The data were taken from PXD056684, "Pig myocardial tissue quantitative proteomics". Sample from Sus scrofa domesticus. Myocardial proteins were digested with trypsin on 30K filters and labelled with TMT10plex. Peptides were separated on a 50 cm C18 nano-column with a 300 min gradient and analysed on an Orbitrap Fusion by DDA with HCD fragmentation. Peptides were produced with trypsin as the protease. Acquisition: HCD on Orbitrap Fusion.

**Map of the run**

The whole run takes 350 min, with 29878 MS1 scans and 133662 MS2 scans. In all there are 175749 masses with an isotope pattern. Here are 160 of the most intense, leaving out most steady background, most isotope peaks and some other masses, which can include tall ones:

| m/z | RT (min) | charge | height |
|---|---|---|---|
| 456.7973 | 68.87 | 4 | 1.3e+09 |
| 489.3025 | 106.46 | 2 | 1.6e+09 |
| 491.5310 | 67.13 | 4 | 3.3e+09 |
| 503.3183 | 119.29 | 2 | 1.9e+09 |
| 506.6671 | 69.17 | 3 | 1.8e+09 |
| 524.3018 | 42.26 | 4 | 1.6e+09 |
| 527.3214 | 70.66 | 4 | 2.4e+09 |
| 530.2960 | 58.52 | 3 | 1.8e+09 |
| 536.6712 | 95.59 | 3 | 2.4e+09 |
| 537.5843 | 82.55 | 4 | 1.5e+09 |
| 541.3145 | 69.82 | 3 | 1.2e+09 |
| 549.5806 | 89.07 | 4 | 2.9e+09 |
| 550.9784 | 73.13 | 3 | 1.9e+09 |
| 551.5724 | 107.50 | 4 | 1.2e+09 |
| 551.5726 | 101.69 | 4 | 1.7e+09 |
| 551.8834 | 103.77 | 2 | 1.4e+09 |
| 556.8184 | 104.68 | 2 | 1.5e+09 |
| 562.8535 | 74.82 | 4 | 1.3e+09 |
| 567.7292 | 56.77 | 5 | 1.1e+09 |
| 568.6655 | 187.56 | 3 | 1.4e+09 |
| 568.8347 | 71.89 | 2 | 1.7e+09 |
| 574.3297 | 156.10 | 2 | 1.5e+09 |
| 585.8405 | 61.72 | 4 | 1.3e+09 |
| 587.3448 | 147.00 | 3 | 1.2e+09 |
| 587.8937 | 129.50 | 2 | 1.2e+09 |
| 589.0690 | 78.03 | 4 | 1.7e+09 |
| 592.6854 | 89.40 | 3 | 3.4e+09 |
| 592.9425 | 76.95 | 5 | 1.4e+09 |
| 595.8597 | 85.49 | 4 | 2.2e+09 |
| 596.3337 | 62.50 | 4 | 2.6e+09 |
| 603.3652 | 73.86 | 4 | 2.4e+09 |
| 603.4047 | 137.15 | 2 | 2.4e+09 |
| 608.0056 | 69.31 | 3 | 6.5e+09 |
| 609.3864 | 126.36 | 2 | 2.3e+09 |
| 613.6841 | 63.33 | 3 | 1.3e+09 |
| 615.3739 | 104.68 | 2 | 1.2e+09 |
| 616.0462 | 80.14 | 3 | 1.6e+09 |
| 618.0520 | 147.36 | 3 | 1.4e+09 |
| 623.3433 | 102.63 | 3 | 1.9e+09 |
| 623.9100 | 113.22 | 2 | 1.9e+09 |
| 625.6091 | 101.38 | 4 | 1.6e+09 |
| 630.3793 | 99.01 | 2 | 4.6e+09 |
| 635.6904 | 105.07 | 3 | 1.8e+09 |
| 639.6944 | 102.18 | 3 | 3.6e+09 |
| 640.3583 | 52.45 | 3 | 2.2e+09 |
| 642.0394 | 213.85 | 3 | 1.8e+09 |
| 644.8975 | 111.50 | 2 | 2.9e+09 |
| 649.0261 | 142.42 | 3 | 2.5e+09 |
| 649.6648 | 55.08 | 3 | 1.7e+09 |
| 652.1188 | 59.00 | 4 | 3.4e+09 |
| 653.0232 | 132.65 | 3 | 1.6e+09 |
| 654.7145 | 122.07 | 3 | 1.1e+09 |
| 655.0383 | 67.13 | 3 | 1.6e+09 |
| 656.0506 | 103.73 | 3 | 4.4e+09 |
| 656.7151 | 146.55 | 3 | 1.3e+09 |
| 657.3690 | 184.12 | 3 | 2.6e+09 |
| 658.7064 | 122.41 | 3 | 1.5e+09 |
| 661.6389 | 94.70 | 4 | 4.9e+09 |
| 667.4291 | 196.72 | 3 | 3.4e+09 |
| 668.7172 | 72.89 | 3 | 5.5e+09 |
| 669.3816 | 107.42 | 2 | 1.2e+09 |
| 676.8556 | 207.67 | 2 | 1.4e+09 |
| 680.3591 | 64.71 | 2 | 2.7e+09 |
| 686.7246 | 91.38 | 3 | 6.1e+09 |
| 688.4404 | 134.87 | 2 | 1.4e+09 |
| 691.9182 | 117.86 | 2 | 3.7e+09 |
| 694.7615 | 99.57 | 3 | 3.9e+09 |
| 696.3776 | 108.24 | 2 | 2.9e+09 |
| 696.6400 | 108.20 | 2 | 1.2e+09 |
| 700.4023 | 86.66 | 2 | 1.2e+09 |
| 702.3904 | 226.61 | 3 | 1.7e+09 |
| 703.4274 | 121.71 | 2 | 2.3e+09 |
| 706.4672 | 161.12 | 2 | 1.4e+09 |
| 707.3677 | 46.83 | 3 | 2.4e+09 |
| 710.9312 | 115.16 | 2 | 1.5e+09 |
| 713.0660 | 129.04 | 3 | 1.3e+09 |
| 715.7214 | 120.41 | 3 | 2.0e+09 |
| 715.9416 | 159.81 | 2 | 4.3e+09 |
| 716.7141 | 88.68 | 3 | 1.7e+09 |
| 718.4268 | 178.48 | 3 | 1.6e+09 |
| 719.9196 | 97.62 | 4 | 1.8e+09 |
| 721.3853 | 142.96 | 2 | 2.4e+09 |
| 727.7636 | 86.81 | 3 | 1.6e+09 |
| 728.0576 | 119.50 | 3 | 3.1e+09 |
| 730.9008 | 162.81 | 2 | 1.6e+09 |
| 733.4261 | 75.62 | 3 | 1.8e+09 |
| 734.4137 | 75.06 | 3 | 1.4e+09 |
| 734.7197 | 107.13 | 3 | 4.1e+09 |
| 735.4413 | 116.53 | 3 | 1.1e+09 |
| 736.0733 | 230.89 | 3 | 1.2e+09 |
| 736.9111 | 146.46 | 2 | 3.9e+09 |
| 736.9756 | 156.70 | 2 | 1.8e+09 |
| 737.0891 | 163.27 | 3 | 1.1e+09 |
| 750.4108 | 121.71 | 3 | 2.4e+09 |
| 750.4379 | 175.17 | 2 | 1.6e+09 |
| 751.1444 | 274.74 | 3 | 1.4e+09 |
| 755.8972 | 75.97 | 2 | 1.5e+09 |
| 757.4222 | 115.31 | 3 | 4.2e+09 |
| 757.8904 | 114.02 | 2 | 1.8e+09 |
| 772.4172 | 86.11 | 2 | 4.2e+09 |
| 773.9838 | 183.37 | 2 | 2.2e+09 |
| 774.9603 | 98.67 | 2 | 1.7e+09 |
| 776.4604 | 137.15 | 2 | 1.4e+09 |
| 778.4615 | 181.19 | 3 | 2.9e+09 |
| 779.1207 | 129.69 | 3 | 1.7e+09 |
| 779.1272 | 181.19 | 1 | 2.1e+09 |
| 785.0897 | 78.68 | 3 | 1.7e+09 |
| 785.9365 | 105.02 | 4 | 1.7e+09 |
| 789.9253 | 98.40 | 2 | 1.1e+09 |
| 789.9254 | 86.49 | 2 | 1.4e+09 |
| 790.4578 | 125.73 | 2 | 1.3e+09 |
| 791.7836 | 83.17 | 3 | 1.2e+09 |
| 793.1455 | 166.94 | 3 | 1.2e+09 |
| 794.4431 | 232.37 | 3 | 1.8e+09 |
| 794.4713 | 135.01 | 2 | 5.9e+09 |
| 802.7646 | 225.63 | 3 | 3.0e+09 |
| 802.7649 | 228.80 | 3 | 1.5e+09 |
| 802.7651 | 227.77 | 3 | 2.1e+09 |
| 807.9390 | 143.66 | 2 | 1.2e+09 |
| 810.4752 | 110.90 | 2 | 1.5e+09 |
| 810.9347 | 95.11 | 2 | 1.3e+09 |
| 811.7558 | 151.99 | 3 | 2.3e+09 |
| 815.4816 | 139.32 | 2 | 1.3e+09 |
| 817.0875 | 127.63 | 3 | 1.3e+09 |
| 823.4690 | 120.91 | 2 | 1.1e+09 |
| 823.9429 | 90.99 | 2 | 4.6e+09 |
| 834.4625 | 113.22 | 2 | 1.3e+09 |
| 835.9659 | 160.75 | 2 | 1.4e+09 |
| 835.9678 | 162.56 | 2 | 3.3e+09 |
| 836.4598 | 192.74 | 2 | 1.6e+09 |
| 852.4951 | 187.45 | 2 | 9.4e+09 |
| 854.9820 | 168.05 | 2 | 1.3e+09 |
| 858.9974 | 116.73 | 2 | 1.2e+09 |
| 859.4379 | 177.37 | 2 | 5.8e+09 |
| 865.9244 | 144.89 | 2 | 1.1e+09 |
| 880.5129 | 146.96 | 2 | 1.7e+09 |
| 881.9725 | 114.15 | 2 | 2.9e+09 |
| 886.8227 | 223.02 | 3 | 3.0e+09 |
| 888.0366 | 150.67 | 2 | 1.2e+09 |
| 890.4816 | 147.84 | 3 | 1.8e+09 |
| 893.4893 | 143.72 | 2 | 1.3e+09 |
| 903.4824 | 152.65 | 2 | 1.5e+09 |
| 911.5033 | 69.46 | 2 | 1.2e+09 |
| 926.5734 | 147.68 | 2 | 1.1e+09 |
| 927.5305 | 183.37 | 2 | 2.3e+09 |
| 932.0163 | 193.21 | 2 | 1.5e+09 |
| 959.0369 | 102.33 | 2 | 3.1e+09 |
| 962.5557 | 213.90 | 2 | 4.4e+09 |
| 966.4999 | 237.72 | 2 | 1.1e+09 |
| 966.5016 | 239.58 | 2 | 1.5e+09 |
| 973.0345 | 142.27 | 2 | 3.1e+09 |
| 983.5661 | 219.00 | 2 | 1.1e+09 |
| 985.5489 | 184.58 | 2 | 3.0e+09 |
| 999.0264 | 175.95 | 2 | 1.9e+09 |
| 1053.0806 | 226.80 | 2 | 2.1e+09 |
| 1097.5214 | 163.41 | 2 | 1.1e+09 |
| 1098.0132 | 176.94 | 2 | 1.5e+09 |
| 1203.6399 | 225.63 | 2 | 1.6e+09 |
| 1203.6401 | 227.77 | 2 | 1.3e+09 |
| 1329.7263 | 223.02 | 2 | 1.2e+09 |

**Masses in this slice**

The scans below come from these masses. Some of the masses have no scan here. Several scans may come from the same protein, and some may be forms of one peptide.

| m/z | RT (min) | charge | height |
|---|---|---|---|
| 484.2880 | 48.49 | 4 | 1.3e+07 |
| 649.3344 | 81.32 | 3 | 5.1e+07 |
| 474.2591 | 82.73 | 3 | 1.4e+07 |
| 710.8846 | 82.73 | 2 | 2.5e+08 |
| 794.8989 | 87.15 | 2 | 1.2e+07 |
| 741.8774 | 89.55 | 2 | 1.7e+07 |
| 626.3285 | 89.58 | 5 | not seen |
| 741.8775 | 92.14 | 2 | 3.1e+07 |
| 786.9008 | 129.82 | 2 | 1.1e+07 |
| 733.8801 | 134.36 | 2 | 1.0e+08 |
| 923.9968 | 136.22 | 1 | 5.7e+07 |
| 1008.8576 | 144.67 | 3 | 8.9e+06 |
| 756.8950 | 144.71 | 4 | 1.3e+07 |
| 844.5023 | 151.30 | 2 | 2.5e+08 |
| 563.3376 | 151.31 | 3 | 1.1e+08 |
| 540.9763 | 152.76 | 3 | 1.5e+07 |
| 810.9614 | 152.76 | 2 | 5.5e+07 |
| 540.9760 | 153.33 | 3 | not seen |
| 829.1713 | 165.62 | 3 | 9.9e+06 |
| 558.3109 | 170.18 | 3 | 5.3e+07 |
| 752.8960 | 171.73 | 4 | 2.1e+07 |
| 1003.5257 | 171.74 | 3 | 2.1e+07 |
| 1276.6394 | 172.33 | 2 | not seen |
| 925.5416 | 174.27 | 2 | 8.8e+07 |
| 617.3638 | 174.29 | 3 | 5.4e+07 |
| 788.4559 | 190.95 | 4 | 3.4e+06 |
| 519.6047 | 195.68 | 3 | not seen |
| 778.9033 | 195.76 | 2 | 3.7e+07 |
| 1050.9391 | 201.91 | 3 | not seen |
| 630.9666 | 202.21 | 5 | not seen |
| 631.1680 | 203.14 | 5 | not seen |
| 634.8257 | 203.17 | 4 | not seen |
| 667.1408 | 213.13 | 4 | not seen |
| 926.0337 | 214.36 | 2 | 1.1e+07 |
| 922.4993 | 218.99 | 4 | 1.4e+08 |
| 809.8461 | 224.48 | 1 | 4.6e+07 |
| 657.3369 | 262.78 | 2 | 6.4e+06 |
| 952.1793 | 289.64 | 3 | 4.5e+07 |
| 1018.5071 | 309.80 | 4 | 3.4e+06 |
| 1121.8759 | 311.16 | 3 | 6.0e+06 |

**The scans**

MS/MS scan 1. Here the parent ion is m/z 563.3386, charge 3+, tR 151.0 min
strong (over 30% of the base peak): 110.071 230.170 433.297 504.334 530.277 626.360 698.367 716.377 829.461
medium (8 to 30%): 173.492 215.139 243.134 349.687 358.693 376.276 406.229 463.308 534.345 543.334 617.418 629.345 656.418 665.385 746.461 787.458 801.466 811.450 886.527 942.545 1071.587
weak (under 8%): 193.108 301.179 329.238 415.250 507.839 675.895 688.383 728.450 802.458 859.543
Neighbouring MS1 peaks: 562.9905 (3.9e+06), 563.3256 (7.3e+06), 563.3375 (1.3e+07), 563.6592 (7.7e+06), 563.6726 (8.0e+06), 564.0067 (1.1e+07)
What each peak is:
215.139 internal LE-28
230.170 cleaved tag
243.134 internal LE
376.276 y1
415.250 b2
433.297 y2
504.334 y3
530.277 b3
617.418 y4
629.345 b4
688.383 a5
698.367 b5-18
716.377 b5
728.450 y5-18
746.461 y5
801.466 a6
811.450 b6-18
829.461 b6
859.543 y6
942.545 b7
1071.587 b8
Interpretation: (tmt)-GQDVSILEIAGK(tmt) (confident)
Source protein: Myomesin 2 (MYOM2, A0A8D1E6J6)
Probably mixed in: (tmt)-VVDLMVHMASK(tmt), 3+, precursor 563.33. Ions: y2 463.308, y3 534.345, b3 543.334, b4 656.418, y4 665.385, b5 787.458, b6 886.527

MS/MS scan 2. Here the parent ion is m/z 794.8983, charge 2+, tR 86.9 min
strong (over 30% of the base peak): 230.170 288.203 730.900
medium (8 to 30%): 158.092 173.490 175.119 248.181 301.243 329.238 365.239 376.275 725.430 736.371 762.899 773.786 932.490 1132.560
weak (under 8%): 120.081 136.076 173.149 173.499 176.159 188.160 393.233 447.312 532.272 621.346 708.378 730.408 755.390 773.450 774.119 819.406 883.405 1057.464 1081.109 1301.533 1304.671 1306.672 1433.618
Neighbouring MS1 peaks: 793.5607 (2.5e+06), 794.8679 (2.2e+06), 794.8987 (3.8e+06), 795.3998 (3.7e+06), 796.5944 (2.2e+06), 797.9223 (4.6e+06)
What each peak is:
136.076 imm(Y)
158.092 y1-17
175.119 y1
230.170 cleaved tag
301.243 a1
329.238 b1
621.346 b3
708.378 a4
736.371 b4
762.899 p-64^2+
819.406 b5-64
883.405 b5
932.490 b6-64
Interpretation: (tmt)-VYEDM(ox)ILAM(ox)SR (confident)
Source protein: Myomesin 2 (MYOM2, A0A8D1E6J6)

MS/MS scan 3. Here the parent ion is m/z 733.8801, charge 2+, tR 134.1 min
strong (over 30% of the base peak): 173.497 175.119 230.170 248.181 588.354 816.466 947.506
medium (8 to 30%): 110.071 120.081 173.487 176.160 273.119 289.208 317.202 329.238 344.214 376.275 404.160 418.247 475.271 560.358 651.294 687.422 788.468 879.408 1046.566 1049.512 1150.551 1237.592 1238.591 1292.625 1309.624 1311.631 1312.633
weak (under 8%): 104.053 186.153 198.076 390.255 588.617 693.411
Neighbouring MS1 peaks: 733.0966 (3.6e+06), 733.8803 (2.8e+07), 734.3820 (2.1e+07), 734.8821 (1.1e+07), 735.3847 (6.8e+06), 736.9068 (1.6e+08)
What each peak is:
104.053 imm(M)
175.119 y1
230.170 cleaved tag
273.119 y2-17
289.208 a1
317.202 b1
390.255 a2
404.160 y3-17
418.247 b2
475.271 b3
560.358 a4
588.354 b4
651.294 y5
687.422 b5
788.468 a6
816.466 b6
879.408 y7
947.506 b7
1046.566 b8
1049.512 y9
1150.551 y10
Interpretation: (tmt)-STGIVEMVMDR (confident)
Source protein: Myomesin 2 (MYOM2, A0A8D1E6J6)

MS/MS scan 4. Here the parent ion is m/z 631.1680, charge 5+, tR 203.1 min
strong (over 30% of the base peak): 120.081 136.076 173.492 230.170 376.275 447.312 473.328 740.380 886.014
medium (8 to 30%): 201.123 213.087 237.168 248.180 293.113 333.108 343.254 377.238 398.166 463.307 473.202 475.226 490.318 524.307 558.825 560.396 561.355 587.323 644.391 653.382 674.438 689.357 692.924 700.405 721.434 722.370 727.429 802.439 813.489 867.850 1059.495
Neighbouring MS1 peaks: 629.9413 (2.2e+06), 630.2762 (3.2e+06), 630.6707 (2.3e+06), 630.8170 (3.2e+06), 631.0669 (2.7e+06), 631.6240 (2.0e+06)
What each peak is:
136.076 imm(Y)
230.170 cleaved tag
376.275 y1
558.825 b5^2+
802.439 b9-17^2+
Interpretation: (tmt)-WLK(tmt)DDVLYETEK(tmt)LPDLEK(tmt) as its M+1 isotope (possible)
Source protein: Myomesin 2 (MYOM2, A0A8D1E6J6), if the peptide is right

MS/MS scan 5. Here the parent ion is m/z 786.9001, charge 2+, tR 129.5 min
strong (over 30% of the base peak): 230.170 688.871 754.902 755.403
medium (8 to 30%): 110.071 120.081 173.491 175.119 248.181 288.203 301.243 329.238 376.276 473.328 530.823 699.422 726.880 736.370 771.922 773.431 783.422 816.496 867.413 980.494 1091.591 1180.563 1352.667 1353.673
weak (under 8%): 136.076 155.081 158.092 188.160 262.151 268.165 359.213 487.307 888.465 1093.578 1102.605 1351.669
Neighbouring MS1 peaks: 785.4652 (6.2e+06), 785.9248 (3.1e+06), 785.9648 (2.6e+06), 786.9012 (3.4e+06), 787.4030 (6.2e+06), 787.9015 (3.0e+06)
Compared with scan 2, this peptide measures about 16.00 Da lighter. The peaks in common include that scan's b1, b4 and y1. Shifted by that mass: scan 2's b5 to 867.413.
What each peak is:
136.076 imm(Y)
158.092 y1-17
175.119 y1
230.170 cleaved tag
262.151 y2
301.243 a1
329.238 b1
736.370 b4
754.902 p-64^2+
755.403 p-64^2+ 13C
773.431 y7-64
867.413 b5
888.465 y8-64
980.494 b6
1093.578 b7
1180.563 y10-64
Interpretation: (tmt)-VYEDMILAM(ox)SR (confident)
Source protein: Myomesin 2 (MYOM2, A0A8D1E6J6)

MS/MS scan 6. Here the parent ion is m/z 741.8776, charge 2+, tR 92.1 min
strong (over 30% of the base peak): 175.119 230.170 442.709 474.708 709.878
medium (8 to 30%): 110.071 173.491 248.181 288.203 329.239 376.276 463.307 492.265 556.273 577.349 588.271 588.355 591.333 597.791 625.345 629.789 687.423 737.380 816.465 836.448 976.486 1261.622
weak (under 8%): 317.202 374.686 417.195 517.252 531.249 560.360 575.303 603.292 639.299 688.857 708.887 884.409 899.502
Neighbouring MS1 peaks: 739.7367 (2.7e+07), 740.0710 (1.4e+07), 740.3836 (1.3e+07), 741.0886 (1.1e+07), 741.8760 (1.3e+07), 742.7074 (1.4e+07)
What each peak is:
175.119 y1
230.170 cleaved tag
317.202 b1
560.360 a4
588.355 b4
603.292 y5-64
687.423 b5
709.878 p-64^2+
816.465 b6
899.502 b7-64
Interpretation: (tmt)-STGIVEM(ox)VMDR (possible) / (tmt)-STGIVEMVM(ox)DR (possible)
Source protein: Myomesin 2 (MYOM2, A0A8D1E6J6)
Probably mixed in: (tmt)-FDM(ox)HGDINTIVC(cam)NSK(tmt), 3+, precursor 742.37. Ions: y1 376.276, y2 463.307, b2 492.265, y3 577.349, b3 639.299, y4 737.380, y5 836.448

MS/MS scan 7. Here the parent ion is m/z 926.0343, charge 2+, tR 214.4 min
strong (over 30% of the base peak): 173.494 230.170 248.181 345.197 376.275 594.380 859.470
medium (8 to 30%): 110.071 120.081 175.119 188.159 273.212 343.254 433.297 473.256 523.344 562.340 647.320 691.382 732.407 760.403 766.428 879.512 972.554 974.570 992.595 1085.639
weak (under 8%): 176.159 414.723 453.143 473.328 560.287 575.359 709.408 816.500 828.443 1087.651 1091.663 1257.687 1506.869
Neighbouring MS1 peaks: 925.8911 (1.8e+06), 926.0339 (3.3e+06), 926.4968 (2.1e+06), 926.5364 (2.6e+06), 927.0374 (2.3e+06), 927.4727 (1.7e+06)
What each peak is:
120.081 imm(F)
230.170 cleaved tag
345.197 b1
376.275 y1
473.256 b2
523.344 y2
560.287 b3
594.380 y3
647.320 b4
709.408 y4
732.407 a5
760.403 b5
766.428 y5
859.470 b6
879.512 y6
972.554 b7
992.595 y7
1085.639 b8
1091.663 y8
1257.687 b10
1506.869 y12
Interpretation: (tmt)-N(deam)QSSLVLIGDAFK(tmt) (confident)
Source protein: Myomesin 2 (MYOM2, A0A8D1E6J6)

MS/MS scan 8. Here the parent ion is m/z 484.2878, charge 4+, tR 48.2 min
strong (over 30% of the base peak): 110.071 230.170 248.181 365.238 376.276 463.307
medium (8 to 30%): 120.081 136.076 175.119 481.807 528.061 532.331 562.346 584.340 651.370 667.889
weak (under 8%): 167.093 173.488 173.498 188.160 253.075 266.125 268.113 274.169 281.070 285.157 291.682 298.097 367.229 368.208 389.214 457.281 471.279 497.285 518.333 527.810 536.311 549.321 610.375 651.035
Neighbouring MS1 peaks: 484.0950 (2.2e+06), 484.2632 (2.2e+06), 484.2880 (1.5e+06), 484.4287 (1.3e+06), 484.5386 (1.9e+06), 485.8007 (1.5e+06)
What each peak is:
110.071 imm(H)
120.081 imm(F)
230.170 cleaved tag
291.682 y3-18^2+
376.276 y1
463.307 y2
481.807 b4^2+
532.331 b5^2+
610.375 b7^2+
667.889 b8^2+
Interpretation: (tmt)-FK(tmt)VETVGDHSK(tmt) (confident)
Source protein: Myomesin 2 (MYOM2, A0A8D1E6J6)

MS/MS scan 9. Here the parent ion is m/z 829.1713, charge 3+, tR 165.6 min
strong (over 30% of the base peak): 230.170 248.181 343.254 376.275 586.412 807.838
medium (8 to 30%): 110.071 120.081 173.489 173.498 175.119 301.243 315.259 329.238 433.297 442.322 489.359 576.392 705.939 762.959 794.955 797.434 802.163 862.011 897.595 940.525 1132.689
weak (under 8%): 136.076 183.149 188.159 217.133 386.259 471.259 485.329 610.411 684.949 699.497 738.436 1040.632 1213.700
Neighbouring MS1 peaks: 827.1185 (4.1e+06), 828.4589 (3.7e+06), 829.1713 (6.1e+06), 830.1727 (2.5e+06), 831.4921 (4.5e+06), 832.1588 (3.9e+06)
What each peak is:
230.170 cleaved tag
315.259 a1
343.254 b1
376.275 y1
489.359 y2
586.412 y3
610.411 b4-64
684.949 y8^2+
699.497 y4
794.955 b10^2+
807.838 p-64^3+
897.595 y6
940.525 b7-64
Interpretation: (tmt)-LM(ox)ALSNEIK(tmt)NPTIPLK(tmt) (probable)
Source protein: Myomesin 2 (MYOM2, A0A8D1E6J6)

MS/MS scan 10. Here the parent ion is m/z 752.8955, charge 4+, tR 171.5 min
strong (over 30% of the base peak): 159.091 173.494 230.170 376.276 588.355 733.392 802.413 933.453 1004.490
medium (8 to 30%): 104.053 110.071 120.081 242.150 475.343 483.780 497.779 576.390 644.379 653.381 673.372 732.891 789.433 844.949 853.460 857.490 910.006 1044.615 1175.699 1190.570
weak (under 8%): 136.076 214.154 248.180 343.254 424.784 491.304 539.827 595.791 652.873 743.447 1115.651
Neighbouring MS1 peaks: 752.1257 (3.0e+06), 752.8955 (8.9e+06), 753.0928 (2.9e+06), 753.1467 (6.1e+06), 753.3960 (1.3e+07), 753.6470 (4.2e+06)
What each peak is:
104.053 imm(M)
159.091 imm(W)
214.154 internal LQ-28
230.170 cleaved tag
242.150 internal LQ
343.254 b1
376.276 y1
424.784 y3^2+
491.304 y2
539.827 y5^2+
588.355 y6^2+
652.873 y7^2+
653.381 y7^2+ 13C
673.372 b5
732.891 y8^2+
733.392 y8^2+ 13C
789.433 y9^2+
802.413 b6
844.949 y10-17^2+
853.460 y10^2+
910.006 y11^2+
933.453 b7
1004.490 b8
1175.699 y6
1190.570 b9
Interpretation: (tmt)-IGGSEEMAWLQIC(cam)EPTEK(tmt)DK(tmt) (confident)
Source protein: Myomesin 2 (MYOM2, A0A8D1E6J6)

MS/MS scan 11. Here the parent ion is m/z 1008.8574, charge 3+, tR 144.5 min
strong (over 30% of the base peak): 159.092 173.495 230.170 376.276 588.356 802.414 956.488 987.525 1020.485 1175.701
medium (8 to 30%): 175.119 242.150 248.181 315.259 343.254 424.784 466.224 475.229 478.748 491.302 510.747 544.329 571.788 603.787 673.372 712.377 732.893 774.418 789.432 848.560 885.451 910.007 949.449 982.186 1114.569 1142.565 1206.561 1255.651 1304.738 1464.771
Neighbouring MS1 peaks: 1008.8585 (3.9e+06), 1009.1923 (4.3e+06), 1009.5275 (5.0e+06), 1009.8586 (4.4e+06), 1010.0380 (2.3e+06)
Compared with scan 10, this peptide measures about 16.00 Da heavier. The peaks in common include that scan's y1, y2, y3^2+, y6, y6^2+, y8^2+, y9^2+ and y11^2+. Shifted by that mass: that scan's b7 to 949.449, b8 to 1020.485, b9 to 1206.561.
What each peak is:
159.092 imm(W)
230.170 cleaved tag
242.150 internal LQ
315.259 a1
343.254 b1
376.276 y1
424.784 y3^2+
491.302 y2
544.329 b4
588.356 y6^2+
673.372 b5
732.893 y8^2+
774.418 a6
789.432 y9^2+
802.414 b6
848.560 y3
885.451 b7-64
910.007 y11^2+
949.449 b7
956.488 b8-64
987.525 p-64^3+
1020.485 b8
1142.565 b9-64
1175.701 y6
1206.561 b9
1255.651 b10-64
1304.738 y7
1464.771 y8
Interpretation: (tmt)-IGGSEEM(ox)AWLQIC(cam)EPTEK(tmt)DK(tmt) (confident)
Source protein: Myomesin 2 (MYOM2, A0A8D1E6J6)

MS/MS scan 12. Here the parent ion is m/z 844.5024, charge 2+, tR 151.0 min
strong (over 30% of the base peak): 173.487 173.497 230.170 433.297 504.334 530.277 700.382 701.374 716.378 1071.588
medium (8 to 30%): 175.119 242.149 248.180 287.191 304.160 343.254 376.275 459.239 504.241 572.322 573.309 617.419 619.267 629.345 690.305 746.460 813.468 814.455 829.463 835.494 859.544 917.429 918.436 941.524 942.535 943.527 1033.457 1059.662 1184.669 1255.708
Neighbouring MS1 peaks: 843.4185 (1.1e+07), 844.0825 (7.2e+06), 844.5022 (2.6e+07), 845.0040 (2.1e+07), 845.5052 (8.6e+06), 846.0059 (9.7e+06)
Same neutral mass as scan 1, at another charge and at about the same time. Shared peaks include scan 1's b6, b8, y1, y2, y3, y4, y5 and y6.
What each peak is:
230.170 cleaved tag
242.149 internal IAG
287.191 b1
376.275 y1
433.297 y2
504.334 y3
530.277 b3
617.419 y4
629.345 b4
716.378 b5
746.460 y5
829.463 b6
835.494 p-18^2+
859.544 y6
1059.662 y8
1071.588 b8
1184.669 b9
1255.708 b10
Interpretation: (tmt)-GQDVSILEIAGK(tmt) (confident)
Source protein: Myomesin 2 (MYOM2, A0A8D1E6J6)
Probably mixed in: (tmt)-NDLQLQVQAEQDNLADAEER, 3+, precursor 843.42. Ions: y1 175.119, y2 304.160, b2 459.239, y4 504.241, b3 572.322, y5 619.267, y6 690.305, b4 700.382, b5 813.468, y8 917.429, b6 941.524

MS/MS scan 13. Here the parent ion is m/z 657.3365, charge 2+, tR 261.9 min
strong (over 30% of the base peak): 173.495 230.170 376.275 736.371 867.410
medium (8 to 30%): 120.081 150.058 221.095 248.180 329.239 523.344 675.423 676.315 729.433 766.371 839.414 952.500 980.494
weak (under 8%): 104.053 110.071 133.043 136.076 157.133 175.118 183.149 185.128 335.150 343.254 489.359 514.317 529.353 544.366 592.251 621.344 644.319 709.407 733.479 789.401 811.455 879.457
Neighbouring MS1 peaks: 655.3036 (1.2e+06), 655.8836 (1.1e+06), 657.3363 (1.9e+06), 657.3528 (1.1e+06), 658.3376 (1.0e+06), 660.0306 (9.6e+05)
Compared with scan 5, this peptide measures about 259.13 Da lighter. Recurring here: that scan's b1, b4, b5 and b6.
What each peak is:
104.053 imm(M)
136.076 imm(Y)
150.058 y1
157.133 internal LA-28
185.128 internal LA
221.095 y2
230.170 cleaved tag
329.239 b1
621.344 b3
736.371 b4
839.414 a5
867.410 b5
952.500 a6
980.494 b6
Interpretation: (tmt)-VYEDMILAM (confident)
Source protein: Myomesin 2 (MYOM2, A0A8D1E6J6)

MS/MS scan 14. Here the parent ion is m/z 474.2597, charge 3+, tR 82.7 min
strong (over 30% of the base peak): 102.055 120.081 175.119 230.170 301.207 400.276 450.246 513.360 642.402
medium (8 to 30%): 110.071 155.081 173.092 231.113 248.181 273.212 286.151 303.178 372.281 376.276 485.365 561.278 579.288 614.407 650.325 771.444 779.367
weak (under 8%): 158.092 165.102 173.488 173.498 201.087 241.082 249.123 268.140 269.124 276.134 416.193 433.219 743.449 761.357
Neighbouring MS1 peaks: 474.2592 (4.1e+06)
What each peak is:
102.055 imm(E)
120.081 imm(F)
158.092 y1-17
173.092 internal EA-28
175.119 y1
201.087 internal EA
230.170 cleaved tag
273.212 a1
276.134 internal FQ
286.151 y2-17
301.207 b1
303.178 y2
372.281 a2
400.276 b2
433.219 y3-17
450.246 y3
485.365 a3
513.360 b3
561.278 y4-18
579.288 y4
614.407 a4
642.402 b4
650.325 y5
743.449 a5
761.357 y6-18
771.444 b5
779.367 y6
Interpretation: (tmt)-AVLEEAEFQR (confident)
Source protein: Myomesin 2 (MYOM2, A0A8D1E6J6)

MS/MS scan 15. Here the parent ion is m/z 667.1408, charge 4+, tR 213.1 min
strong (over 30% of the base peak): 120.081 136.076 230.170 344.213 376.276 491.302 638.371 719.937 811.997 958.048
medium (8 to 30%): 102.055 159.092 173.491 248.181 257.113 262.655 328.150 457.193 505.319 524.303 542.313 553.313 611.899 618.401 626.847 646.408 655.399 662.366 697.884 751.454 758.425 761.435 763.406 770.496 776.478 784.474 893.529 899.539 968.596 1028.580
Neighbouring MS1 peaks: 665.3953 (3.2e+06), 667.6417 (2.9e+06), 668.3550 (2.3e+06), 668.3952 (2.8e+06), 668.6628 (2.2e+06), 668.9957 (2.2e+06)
What each peak is:
102.055 imm(E)
120.081 imm(F)
136.076 imm(Y)
230.170 cleaved tag
344.213 b1
376.276 y1
491.302 y2
524.303 b3-18
542.313 b3
611.899 b7^2+
638.371 y3
646.408 b8-18^2+
655.399 b4
719.937 b9^2+
751.454 y4
776.478 b10^2+
784.474 internal PLK(tmt)SE
811.997 b11^2+
893.529 b12^2+
958.048 b13^2+
Interpretation: (tmt)-NPTIPLK(tmt)SELAYEIFDK(tmt) (confident)
Source protein: Myomesin 2 (MYOM2, A0A8D1E6J6)

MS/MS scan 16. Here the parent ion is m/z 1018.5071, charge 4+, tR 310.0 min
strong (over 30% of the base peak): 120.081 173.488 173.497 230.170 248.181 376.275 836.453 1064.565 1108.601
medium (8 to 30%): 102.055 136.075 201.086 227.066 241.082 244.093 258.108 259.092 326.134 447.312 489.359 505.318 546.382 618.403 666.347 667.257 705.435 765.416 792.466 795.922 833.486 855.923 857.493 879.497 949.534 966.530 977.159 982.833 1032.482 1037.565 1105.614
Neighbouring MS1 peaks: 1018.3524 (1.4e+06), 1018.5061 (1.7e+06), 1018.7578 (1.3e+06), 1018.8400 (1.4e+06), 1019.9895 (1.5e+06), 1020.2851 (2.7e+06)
What each peak is:
102.055 imm(E)
120.081 imm(F)
136.075 imm(Y)
230.170 cleaved tag
836.453 b11^2+
1032.482 y8
Interpretation: (tmt)-HPDK(tmt)VDLGTYSVSVSDTDGVSSSFVLDEEELER as its M+1 isotope (possible) / (tmt)-AQQFYRDAAEAEAWMGEQELHMMGQEK(tmt)AK(tmt) (unlikely)
Source protein: Myomesin 2 (MYOM2, A0A8D1E6J6), if the peptide is right

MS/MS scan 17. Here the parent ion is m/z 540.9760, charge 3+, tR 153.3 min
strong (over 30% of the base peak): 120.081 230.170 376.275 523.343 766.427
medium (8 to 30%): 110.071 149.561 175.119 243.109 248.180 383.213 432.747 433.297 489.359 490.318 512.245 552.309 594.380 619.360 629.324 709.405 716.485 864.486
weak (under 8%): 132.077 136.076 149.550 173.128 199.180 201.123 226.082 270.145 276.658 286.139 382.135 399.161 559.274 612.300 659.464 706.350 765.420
Against scan 7, the neutral mass is about 230.15 Da lighter. The peaks in common include scan 7's y1, y2, y3, y4 and y5. Moved by the same mass: scan 7's b2 to 243.109, b6 to 629.324.
What each peak is:
120.081 imm(F)
173.128 internal SL-28
201.123 internal SL
226.082 b2-17
230.170 cleaved tag
243.109 b2
286.139 internal IGD
376.275 y1
399.161 b4-18
512.245 b5-18
523.343 y2
594.380 y3
612.300 b6-17
629.324 b6
709.405 y4
766.427 y5
Interpretation: NQSSLVLIGDAFK(tmt) (confident)
Source protein: Myomesin 2 (MYOM2, A0A8D1E6J6)

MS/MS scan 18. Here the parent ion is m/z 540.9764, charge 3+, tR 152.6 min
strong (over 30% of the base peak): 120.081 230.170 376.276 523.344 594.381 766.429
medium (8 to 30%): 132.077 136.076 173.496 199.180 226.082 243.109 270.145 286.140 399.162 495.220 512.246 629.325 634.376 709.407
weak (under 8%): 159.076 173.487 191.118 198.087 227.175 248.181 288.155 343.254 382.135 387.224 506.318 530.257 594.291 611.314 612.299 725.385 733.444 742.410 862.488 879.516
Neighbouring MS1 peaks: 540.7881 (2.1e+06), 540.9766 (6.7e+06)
The same precursor as scan 17. Recurring here: scan 17's b2, b6, y1, y2, y3, y4 and y5.
What each peak is:
120.081 imm(F)
199.180 internal LI-28
226.082 b2-17
227.175 internal LI
230.170 cleaved tag
243.109 b2
270.145 internal SSL-18
286.140 internal IGD
288.155 internal SSL
376.276 y1
387.224 internal SSLV
399.162 b4-18
506.318 y2-17
512.246 b5-18
523.344 y2
530.257 b5
594.381 y3
611.314 b6-18
612.299 b6-17
629.325 b6
709.407 y4
725.385 b7-17
742.410 b7
766.429 y5
862.488 y6-17
879.516 y6
Interpretation: NQSSLVLIGDAFK(tmt) (confident)
Source protein: Myomesin 2 (MYOM2, A0A8D1E6J6)

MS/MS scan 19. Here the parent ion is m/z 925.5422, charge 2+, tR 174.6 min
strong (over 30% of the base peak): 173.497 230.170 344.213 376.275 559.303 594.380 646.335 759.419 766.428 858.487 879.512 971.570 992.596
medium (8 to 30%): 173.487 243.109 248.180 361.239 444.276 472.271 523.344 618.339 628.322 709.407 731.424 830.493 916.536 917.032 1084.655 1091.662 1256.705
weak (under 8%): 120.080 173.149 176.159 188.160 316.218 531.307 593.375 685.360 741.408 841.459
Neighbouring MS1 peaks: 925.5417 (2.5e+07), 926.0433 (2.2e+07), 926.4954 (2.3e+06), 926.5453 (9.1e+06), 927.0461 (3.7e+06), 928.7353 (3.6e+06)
Relative to scan 18, this peptide measures about 229.16 Da heavier. The peaks in common include that scan's y1, y2, y3, y4, y5 and y6. Shifted by that mass: scan 18's b2 to 472.271, b5 to 759.419, b6 to 858.487, b7 to 971.570.
What each peak is:
120.080 imm(F)
230.170 cleaved tag
316.218 a1
344.213 b1
376.275 y1
444.276 a2
472.271 b2
523.344 y2
531.307 a3
559.303 b3
594.380 y3
618.339 a4
628.322 b4-18
646.335 b4
709.407 y4
731.424 a5
741.408 b5-18
759.419 b5
766.428 y5
830.493 a6
841.459 b6-17
858.487 b6
879.512 y6
916.536 p-18^2+
917.032 p-17^2+
971.570 b7
992.596 y7
1084.655 b8
1091.662 y8
1256.705 b10
Interpretation: (tmt)-NQSSLVLIGDAFK(tmt) (confident)
Source protein: Myomesin 2 (MYOM2, A0A8D1E6J6)

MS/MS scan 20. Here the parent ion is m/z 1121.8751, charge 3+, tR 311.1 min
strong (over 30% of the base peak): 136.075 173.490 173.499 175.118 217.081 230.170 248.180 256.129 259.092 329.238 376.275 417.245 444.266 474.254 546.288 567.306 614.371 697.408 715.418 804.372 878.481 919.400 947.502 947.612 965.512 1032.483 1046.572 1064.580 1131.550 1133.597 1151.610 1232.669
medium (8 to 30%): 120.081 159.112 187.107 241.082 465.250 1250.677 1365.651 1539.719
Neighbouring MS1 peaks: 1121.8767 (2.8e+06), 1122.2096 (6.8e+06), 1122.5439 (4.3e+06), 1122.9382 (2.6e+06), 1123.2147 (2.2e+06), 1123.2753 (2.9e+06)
What each peak is:
120.081 imm(F)
136.075 imm(Y)
159.112 internal SV-28
175.118 y1
187.107 internal SV
217.081 internal DT
230.170 cleaved tag
241.082 internal EE-18
259.092 internal EE
329.238 b1
417.245 y3
444.266 b2
546.288 y4
614.371 b4
697.408 b5-18
715.418 b5
804.372 y6
878.481 b6
919.400 y7
947.502 b7-18
965.512 b7
1032.483 y8
1046.572 b8-18
1064.580 b8
1131.550 y9
1133.597 b9-18
1151.610 b9
1232.669 b10-18
1250.677 b10
1365.651 y11
1539.719 y13
Interpretation: (tmt)-VDLGTYSVSVSDTDGVSSSFVLDEEELER (confident)
Source protein: Myomesin 2 (MYOM2, A0A8D1E6J6)

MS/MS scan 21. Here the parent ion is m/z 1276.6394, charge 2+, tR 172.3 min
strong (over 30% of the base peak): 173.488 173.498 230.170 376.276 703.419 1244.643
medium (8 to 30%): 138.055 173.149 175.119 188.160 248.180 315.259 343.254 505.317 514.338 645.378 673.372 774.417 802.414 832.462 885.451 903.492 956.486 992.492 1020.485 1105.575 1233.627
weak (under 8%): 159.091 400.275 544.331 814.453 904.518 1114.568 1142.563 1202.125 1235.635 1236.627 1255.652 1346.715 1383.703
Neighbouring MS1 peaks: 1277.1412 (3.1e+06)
Against scan 11, the neutral mass is about 472.29 Da lighter. Shared peaks include scan 11's b1, b4, b5, b6, b8 and y1. Shifted by that mass: scan 11's y6 to 703.419 (y4 here), y7 to 832.462 (y5 here), y8 to 992.492 (y6 here).
What each peak is:
159.091 imm(W)
230.170 cleaved tag
315.259 a1
343.254 b1
376.276 y1
400.275 b2
505.317 y2
544.331 b4
645.378 a5
673.372 b5
703.419 y4
774.417 a6
802.414 b6
814.453 y5-18
832.462 y5
885.451 b7-64
956.486 b8-64
992.492 y6
1020.485 b8
1105.575 y7
1142.563 b9-64
1233.627 y8
1244.643 p-64^2+
1255.652 b10-64
1346.715 y9
1383.703 b11-64
Interpretation: (tmt)-IGGSEEM(ox)AWLQIC(cam)EPTEK(tmt) (confident)
Source protein: Myomesin 2 (MYOM2, A0A8D1E6J6)

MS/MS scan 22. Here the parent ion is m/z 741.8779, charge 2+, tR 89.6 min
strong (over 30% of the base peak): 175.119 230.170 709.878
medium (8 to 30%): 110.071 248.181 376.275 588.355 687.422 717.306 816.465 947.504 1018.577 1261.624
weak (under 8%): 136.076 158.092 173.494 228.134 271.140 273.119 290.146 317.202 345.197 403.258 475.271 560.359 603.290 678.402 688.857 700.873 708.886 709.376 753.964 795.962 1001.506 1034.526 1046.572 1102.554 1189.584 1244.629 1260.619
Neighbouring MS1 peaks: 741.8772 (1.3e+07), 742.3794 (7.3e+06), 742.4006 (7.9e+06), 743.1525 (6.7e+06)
Compared with scan 3, this peptide measures about 16.00 Da heavier. Shared peaks include that scan's b1, b3, b4, b5, b6, b7, b8 and y1.
What each peak is:
158.092 y1-17
175.119 y1
230.170 cleaved tag
273.119 y2-17
290.146 y2
317.202 b1
475.271 b3
560.359 a4
588.355 b4
603.290 y5-64
687.422 b5
709.878 p-64^2+
816.465 b6
947.504 b7
1001.506 y9-64
1018.577 a8
1046.572 b8
1102.554 y10-64
Interpretation: (tmt)-STGIVEMVM(ox)DR (confident)
Source protein: Myomesin 2 (MYOM2, A0A8D1E6J6)

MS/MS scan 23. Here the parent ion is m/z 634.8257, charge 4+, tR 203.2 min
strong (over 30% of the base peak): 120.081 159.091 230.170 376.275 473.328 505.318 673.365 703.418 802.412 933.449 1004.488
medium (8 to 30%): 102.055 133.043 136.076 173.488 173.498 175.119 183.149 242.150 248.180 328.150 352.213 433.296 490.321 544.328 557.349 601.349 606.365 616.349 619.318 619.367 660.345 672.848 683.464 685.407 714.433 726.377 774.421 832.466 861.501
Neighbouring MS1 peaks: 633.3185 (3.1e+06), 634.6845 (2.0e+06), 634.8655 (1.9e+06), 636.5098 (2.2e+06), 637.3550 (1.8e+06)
Relative to scan 21, this peptide measures about 15.99 Da lighter. Shared peaks include scan 21's b4, b5, b6, y1, y2, y4 and y5. Moved by the same mass: scan 21's b8 to 1004.488.
What each peak is:
102.055 imm(E)
133.043 imm(C(cam))
159.091 imm(W)
230.170 cleaved tag
242.150 internal LQ
328.150 internal EPT
352.213 y4^2+
376.275 y1
505.318 y2
544.328 b4
606.365 y3
673.365 b5
685.407 y4-18
703.418 y4
774.421 a6
802.412 b6
832.466 y5
933.449 b7
1004.488 b8
Interpretation: (tmt)-IGGSEEMAWLQIC(cam)EPTEK(tmt) (confident)
Source protein: Myomesin 2 (MYOM2, A0A8D1E6J6)

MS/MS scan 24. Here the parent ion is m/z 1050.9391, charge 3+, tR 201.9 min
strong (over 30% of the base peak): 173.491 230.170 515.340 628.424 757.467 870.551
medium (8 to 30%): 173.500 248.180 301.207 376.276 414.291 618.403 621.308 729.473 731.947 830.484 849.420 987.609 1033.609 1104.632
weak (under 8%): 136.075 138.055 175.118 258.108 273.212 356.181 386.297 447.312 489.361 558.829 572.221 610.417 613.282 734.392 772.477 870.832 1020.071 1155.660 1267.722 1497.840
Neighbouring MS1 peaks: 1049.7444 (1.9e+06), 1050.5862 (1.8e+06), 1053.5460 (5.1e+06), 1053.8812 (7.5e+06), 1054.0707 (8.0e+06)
What each peak is:
136.075 imm(Y)
230.170 cleaved tag
376.276 y1
558.829 b5^2+
618.403 y3
830.484 y5
1104.632 b12^2+
Interpretation: (tmt)-WLK(tmt)DDVLYETEK(tmt)LPDLEK(tmt) (probable)
Source protein: Myomesin 2 (MYOM2, A0A8D1E6J6)

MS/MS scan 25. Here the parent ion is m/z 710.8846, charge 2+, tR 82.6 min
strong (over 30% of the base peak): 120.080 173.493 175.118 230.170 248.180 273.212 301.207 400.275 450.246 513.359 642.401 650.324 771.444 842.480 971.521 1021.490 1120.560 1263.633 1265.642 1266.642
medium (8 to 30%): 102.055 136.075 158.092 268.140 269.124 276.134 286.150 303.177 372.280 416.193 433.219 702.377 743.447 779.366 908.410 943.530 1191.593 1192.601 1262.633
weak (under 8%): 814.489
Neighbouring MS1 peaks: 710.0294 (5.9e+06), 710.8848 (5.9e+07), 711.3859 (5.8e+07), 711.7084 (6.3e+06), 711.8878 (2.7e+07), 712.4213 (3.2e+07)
Same neutral mass as scan 14, in a different charge state and at about the same time. The peaks in common include that scan's b3, b4, b5, y1, y2, y3, y5 and y6.
What each peak is:
102.055 imm(E)
120.080 imm(F)
158.092 y1-17
175.118 y1
230.170 cleaved tag
273.212 a1
276.134 internal FQ
286.150 y2-17
301.207 b1
303.177 y2
372.280 a2
400.275 b2
433.219 y3-17
450.246 y3
513.359 b3
642.401 b4
650.324 y5
702.377 p-17^2+
743.447 a5
771.444 b5
779.366 y6
814.489 a6
842.480 b6
908.410 y7
943.530 a7
971.521 b7
1021.490 y8
1120.560 y9
Interpretation: (tmt)-AVLEEAEFQR (confident)
Source protein: Myomesin 2 (MYOM2, A0A8D1E6J6)

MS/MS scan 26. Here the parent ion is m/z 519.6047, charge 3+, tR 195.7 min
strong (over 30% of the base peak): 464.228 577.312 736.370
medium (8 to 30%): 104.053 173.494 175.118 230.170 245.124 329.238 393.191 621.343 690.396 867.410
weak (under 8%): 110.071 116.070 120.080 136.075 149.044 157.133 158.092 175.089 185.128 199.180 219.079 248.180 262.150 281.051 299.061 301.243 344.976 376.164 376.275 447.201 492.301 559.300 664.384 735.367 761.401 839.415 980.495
Compared with scan 5, this peptide measures about 15.99 Da lighter. The peaks in common include scan 5's b1, b4, b5, b6, y1 and y2.
What each peak is:
104.053 imm(M)
136.075 imm(Y)
157.133 internal LA-28
158.092 y1-17
175.118 y1
185.128 internal LA
219.079 internal MS
230.170 cleaved tag
245.124 y2-17
262.150 y2
301.243 a1
329.238 b1
376.164 y3-17
393.191 y3
447.201 y4-17
464.228 y4
492.301 b2
559.300 y5-18
577.312 y5
621.343 b3
690.396 y6
736.370 b4
839.415 a5
867.410 b5
980.495 b6
Interpretation: (tmt)-VYEDMILAMSR (confident)
Source protein: Myomesin 2 (MYOM2, A0A8D1E6J6)

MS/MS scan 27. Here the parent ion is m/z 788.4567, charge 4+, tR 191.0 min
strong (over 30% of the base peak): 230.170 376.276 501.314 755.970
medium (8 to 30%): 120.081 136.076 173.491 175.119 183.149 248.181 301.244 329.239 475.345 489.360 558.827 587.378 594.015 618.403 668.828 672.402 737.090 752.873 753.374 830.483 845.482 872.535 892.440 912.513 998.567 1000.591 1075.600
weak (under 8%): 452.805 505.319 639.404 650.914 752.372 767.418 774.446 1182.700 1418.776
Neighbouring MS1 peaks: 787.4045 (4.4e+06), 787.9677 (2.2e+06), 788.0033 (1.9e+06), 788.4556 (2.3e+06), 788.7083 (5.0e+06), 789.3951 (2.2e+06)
The same neutral mass as scan 24, at another charge, but 11 min earlier. Recurring here: that scan's b5^2+, y1, y3 and y5.
What each peak is:
136.076 imm(Y)
230.170 cleaved tag
376.276 y1
501.314 b4^2+
505.319 y2
558.827 b5^2+
618.403 y3
650.914 y7^2+
774.446 b13^3+
830.483 y5
1075.600 y14^2+
Interpretation: (tmt)-WLK(tmt)DDVLYETEK(tmt)LPDLEK(tmt) (probable)
Source protein: Myomesin 2 (MYOM2, A0A8D1E6J6)

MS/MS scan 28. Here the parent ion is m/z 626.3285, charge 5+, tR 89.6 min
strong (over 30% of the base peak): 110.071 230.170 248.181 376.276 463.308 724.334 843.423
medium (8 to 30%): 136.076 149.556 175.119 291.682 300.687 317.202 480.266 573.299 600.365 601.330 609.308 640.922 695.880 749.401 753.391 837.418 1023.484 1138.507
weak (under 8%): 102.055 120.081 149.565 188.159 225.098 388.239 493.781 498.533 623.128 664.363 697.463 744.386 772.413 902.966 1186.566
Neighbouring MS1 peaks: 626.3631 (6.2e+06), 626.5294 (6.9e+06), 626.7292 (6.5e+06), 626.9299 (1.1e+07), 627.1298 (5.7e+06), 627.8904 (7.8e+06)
What each peak is:
102.055 imm(E)
110.071 imm(H)
120.081 imm(F)
136.076 imm(Y)
225.098 internal HS
230.170 cleaved tag
291.682 y3-18^2+
300.687 y3^2+
317.202 b1
376.276 y1
463.308 y2
480.266 b2
600.365 y3
609.308 b3
724.334 b4
772.413 y5
837.418 b5
843.423 b18^3+
1023.484 b7
1138.507 b8
Interpretation: (tmt)-SYEDIADDERFK(tmt)VETVGDHSK(tmt) (confident)
Source protein: Myomesin 2 (MYOM2, A0A8D1E6J6)

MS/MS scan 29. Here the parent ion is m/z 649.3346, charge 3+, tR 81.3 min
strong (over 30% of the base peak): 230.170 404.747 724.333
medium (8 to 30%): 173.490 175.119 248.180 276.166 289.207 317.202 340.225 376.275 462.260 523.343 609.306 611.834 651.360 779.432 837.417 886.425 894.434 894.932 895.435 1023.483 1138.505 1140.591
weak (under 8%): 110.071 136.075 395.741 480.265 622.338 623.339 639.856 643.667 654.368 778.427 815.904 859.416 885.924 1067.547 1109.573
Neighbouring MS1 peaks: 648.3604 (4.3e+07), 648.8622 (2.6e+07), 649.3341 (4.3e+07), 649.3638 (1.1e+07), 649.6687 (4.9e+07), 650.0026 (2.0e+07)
Against scan 28, the neutral mass is about 1181.62 Da lighter. Shared peaks include scan 28's b1, b2, b3, b4, b5, b7, b8 and y1.
What each peak is:
136.075 imm(Y)
230.170 cleaved tag
289.207 a1
317.202 b1
340.225 y3^2+
376.275 y1
395.741 y4-18^2+
404.747 y4^2+
462.260 y5^2+
480.265 b2
523.343 y2
609.306 b3
611.834 y8^2+
724.333 b4
837.417 b5
1023.483 b7
1109.573 y7
1138.505 b8
Interpretation: (tmt)-SYEDIADDERFK(tmt) (confident)
Source protein: Myomesin 2 (MYOM2, A0A8D1E6J6)

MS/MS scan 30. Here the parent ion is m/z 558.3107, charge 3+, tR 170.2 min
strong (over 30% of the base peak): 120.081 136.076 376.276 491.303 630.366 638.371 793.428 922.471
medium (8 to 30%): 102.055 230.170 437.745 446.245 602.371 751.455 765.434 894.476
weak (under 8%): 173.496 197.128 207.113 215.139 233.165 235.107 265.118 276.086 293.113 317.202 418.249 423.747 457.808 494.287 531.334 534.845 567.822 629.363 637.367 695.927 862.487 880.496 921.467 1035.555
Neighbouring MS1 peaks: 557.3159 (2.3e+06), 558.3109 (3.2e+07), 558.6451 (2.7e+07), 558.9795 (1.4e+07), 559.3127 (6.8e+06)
Relative to scan 15, this peptide measures about 992.62 Da lighter. Shared peaks include that scan's y1, y2, y3 and y4.
What each peak is:
102.055 imm(E)
120.081 imm(F)
136.076 imm(Y)
207.113 internal AY-28
230.170 cleaved tag
235.107 internal AY
265.118 internal YE-28
293.113 internal YE
317.202 b1
376.276 y1
418.249 a2
446.245 b2
491.303 y2
531.334 a3
602.371 a4
630.366 b4
638.371 y3
751.455 y4
765.434 a5
793.428 b5
862.487 y5-18
880.496 y5
894.476 a6
922.471 b6
1035.555 b7
Interpretation: (tmt)-SELAYEIFDK(tmt) (confident)
Source protein: Myomesin 2 (MYOM2, A0A8D1E6J6)

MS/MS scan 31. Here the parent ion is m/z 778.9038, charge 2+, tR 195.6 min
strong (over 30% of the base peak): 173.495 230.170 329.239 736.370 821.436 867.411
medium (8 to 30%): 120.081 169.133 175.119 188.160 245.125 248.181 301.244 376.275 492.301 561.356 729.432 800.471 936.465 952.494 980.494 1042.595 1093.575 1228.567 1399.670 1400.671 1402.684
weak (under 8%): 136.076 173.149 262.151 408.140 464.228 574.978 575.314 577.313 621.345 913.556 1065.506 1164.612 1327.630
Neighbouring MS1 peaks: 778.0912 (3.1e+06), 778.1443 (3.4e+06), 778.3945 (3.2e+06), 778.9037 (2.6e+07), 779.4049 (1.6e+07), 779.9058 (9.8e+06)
The same neutral mass as scan 26, in a different charge state and at about the same time. Recurring here: scan 26's b3, b4, b5, b6, y1, y2, y4 and y5.
What each peak is:
136.076 imm(Y)
175.119 y1
230.170 cleaved tag
245.125 y2-17
262.151 y2
301.244 a1
329.239 b1
408.140 internal YED
464.228 y4
492.301 b2
577.313 y5
621.345 b3
736.370 b4
821.436 y7
867.411 b5
936.465 y8
952.494 a6
980.494 b6
1065.506 y9
1093.575 b7
1164.612 b8
1228.567 y10
Interpretation: (tmt)-VYEDMILAMSR (confident)
Source protein: Myomesin 2 (MYOM2, A0A8D1E6J6)

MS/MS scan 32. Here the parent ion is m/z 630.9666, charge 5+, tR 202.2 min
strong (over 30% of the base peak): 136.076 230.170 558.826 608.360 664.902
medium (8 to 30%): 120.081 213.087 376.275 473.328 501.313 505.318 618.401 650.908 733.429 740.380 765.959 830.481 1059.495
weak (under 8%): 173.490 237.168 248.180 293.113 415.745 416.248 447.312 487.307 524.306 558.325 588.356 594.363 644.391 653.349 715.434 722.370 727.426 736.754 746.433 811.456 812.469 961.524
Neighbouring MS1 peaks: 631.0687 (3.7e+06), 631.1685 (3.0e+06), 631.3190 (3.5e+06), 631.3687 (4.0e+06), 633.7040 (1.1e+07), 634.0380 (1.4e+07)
Same neutral mass as scan 27, at another charge, but 11 min later. The peaks in common include that scan's b4^2+, b5^2+, y1, y2, y3 and y5.
What each peak is:
136.076 imm(Y)
213.087 internal PD
230.170 cleaved tag
293.113 internal YE
376.275 y1
415.745 y5^2+
416.248 b1
487.307 y2-18
501.313 b4^2+
505.318 y2
558.826 b5^2+
588.356 internal TEK(tmt)
608.360 b6^2+
618.401 y3
664.902 b7^2+
715.434 y8^2+
733.429 y4
736.754 b12^3+
746.433 b8^2+
765.959 y9^2+
812.469 y5-18
830.481 y5
Interpretation: (tmt)-WLK(tmt)DDVLYETEK(tmt)LPDLEK(tmt) (confident)
Source protein: Myomesin 2 (MYOM2, A0A8D1E6J6)

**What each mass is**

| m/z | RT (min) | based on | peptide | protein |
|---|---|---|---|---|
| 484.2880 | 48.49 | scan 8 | (tmt)-FK(tmt)VETVGDHSK(tmt) | MYOM2 |
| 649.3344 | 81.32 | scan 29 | (tmt)-SYEDIADDERFK(tmt) | MYOM2 |
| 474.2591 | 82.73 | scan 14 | (tmt)-AVLEEAEFQR | MYOM2 |
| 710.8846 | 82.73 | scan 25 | (tmt)-AVLEEAEFQR | MYOM2 |
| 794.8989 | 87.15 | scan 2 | (tmt)-VYEDM(ox)ILAM(ox)SR | MYOM2 |
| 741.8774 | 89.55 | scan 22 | (tmt)-STGIVEMVM(ox)DR | MYOM2 |
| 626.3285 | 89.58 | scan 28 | (tmt)-SYEDIADDERFK(tmt)VETVGDHSK(tmt) | MYOM2 |
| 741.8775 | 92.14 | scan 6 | (tmt)-STGIVEM(ox)VMDR (site uncertain) | MYOM2 |
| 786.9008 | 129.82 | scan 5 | (tmt)-VYEDMILAM(ox)SR | MYOM2 |
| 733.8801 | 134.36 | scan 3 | (tmt)-STGIVEMVMDR | MYOM2 |
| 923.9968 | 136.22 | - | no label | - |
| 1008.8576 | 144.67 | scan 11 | (tmt)-IGGSEEM(ox)AWLQIC(cam)EPTEK(tmt)DK(tmt) | MYOM2 |
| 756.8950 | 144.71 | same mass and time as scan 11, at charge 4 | (tmt)-IGGSEEM(ox)AWLQIC(cam)EPTEK(tmt)DK(tmt) | MYOM2 |
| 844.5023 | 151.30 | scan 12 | (tmt)-GQDVSILEIAGK(tmt) | MYOM2 |
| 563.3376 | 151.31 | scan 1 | (tmt)-GQDVSILEIAGK(tmt) | MYOM2 |
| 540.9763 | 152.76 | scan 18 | NQSSLVLIGDAFK(tmt) | MYOM2 |
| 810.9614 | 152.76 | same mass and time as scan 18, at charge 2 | NQSSLVLIGDAFK(tmt) | MYOM2 |
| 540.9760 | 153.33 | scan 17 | NQSSLVLIGDAFK(tmt) | MYOM2 |
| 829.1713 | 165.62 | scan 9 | (tmt)-LM(ox)ALSNEIK(tmt)NPTIPLK(tmt) | MYOM2 |
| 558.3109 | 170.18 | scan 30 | (tmt)-SELAYEIFDK(tmt) | MYOM2 |
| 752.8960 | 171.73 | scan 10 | (tmt)-IGGSEEMAWLQIC(cam)EPTEK(tmt)DK(tmt) | MYOM2 |
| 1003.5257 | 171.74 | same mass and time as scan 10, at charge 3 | (tmt)-IGGSEEMAWLQIC(cam)EPTEK(tmt)DK(tmt) | MYOM2 |
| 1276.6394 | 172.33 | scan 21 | (tmt)-IGGSEEM(ox)AWLQIC(cam)EPTEK(tmt) | MYOM2 |
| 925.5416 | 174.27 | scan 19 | (tmt)-NQSSLVLIGDAFK(tmt) | MYOM2 |
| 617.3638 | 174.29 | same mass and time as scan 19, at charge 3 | (tmt)-NQSSLVLIGDAFK(tmt) | MYOM2 |
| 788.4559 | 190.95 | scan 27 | (tmt)-WLK(tmt)DDVLYETEK(tmt)LPDLEK(tmt) | MYOM2 |
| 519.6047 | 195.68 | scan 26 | (tmt)-VYEDMILAMSR | MYOM2 |
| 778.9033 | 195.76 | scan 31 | (tmt)-VYEDMILAMSR | MYOM2 |
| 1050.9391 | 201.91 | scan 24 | (tmt)-WLK(tmt)DDVLYETEK(tmt)LPDLEK(tmt) | MYOM2 |
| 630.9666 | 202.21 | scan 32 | (tmt)-WLK(tmt)DDVLYETEK(tmt)LPDLEK(tmt) | MYOM2 |
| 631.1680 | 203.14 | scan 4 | (tmt)-WLK(tmt)DDVLYETEK(tmt)LPDLEK(tmt) as its M+1 isotope (uncertain) | MYOM2, if the peptide is right |
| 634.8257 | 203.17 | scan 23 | (tmt)-IGGSEEMAWLQIC(cam)EPTEK(tmt) | MYOM2 |
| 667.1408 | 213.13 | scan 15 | (tmt)-NPTIPLK(tmt)SELAYEIFDK(tmt) | MYOM2 |
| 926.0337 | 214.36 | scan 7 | (tmt)-N(deam)QSSLVLIGDAFK(tmt) | MYOM2 |
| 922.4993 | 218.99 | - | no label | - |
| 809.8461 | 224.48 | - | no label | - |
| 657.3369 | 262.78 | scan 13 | (tmt)-VYEDMILAM | MYOM2 |
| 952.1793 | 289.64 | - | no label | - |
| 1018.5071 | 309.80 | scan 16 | (tmt)-HPDK(tmt)VDLGTYSVSVSDTDGVSSSFVLDEEELER as its M+1 isotope (uncertain) | MYOM2, if the peptide is right |
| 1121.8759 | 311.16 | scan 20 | (tmt)-VDLGTYSVSVSDTDGVSSSFVLDEEELER | MYOM2 |

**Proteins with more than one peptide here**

- Scans 1, 2, 3, 5, 6, 7, 8, 9, 10, 11, 12, 13, 14, 15, 17, 18, 19, 20, 21, 22, 23, 24, 25, 26, 27, 28, 29, 30, 31 and 32: 16 peptides of Myomesin 2 (MYOM2, A0A8D1E6J6). These scans cover residues 968-988, 997-1051, 1091-1101, 1121-1143, 1185-1202, 1229-1251 and 1301-1320 of its 1484 residues. Scans 4 and 16 may belong here too.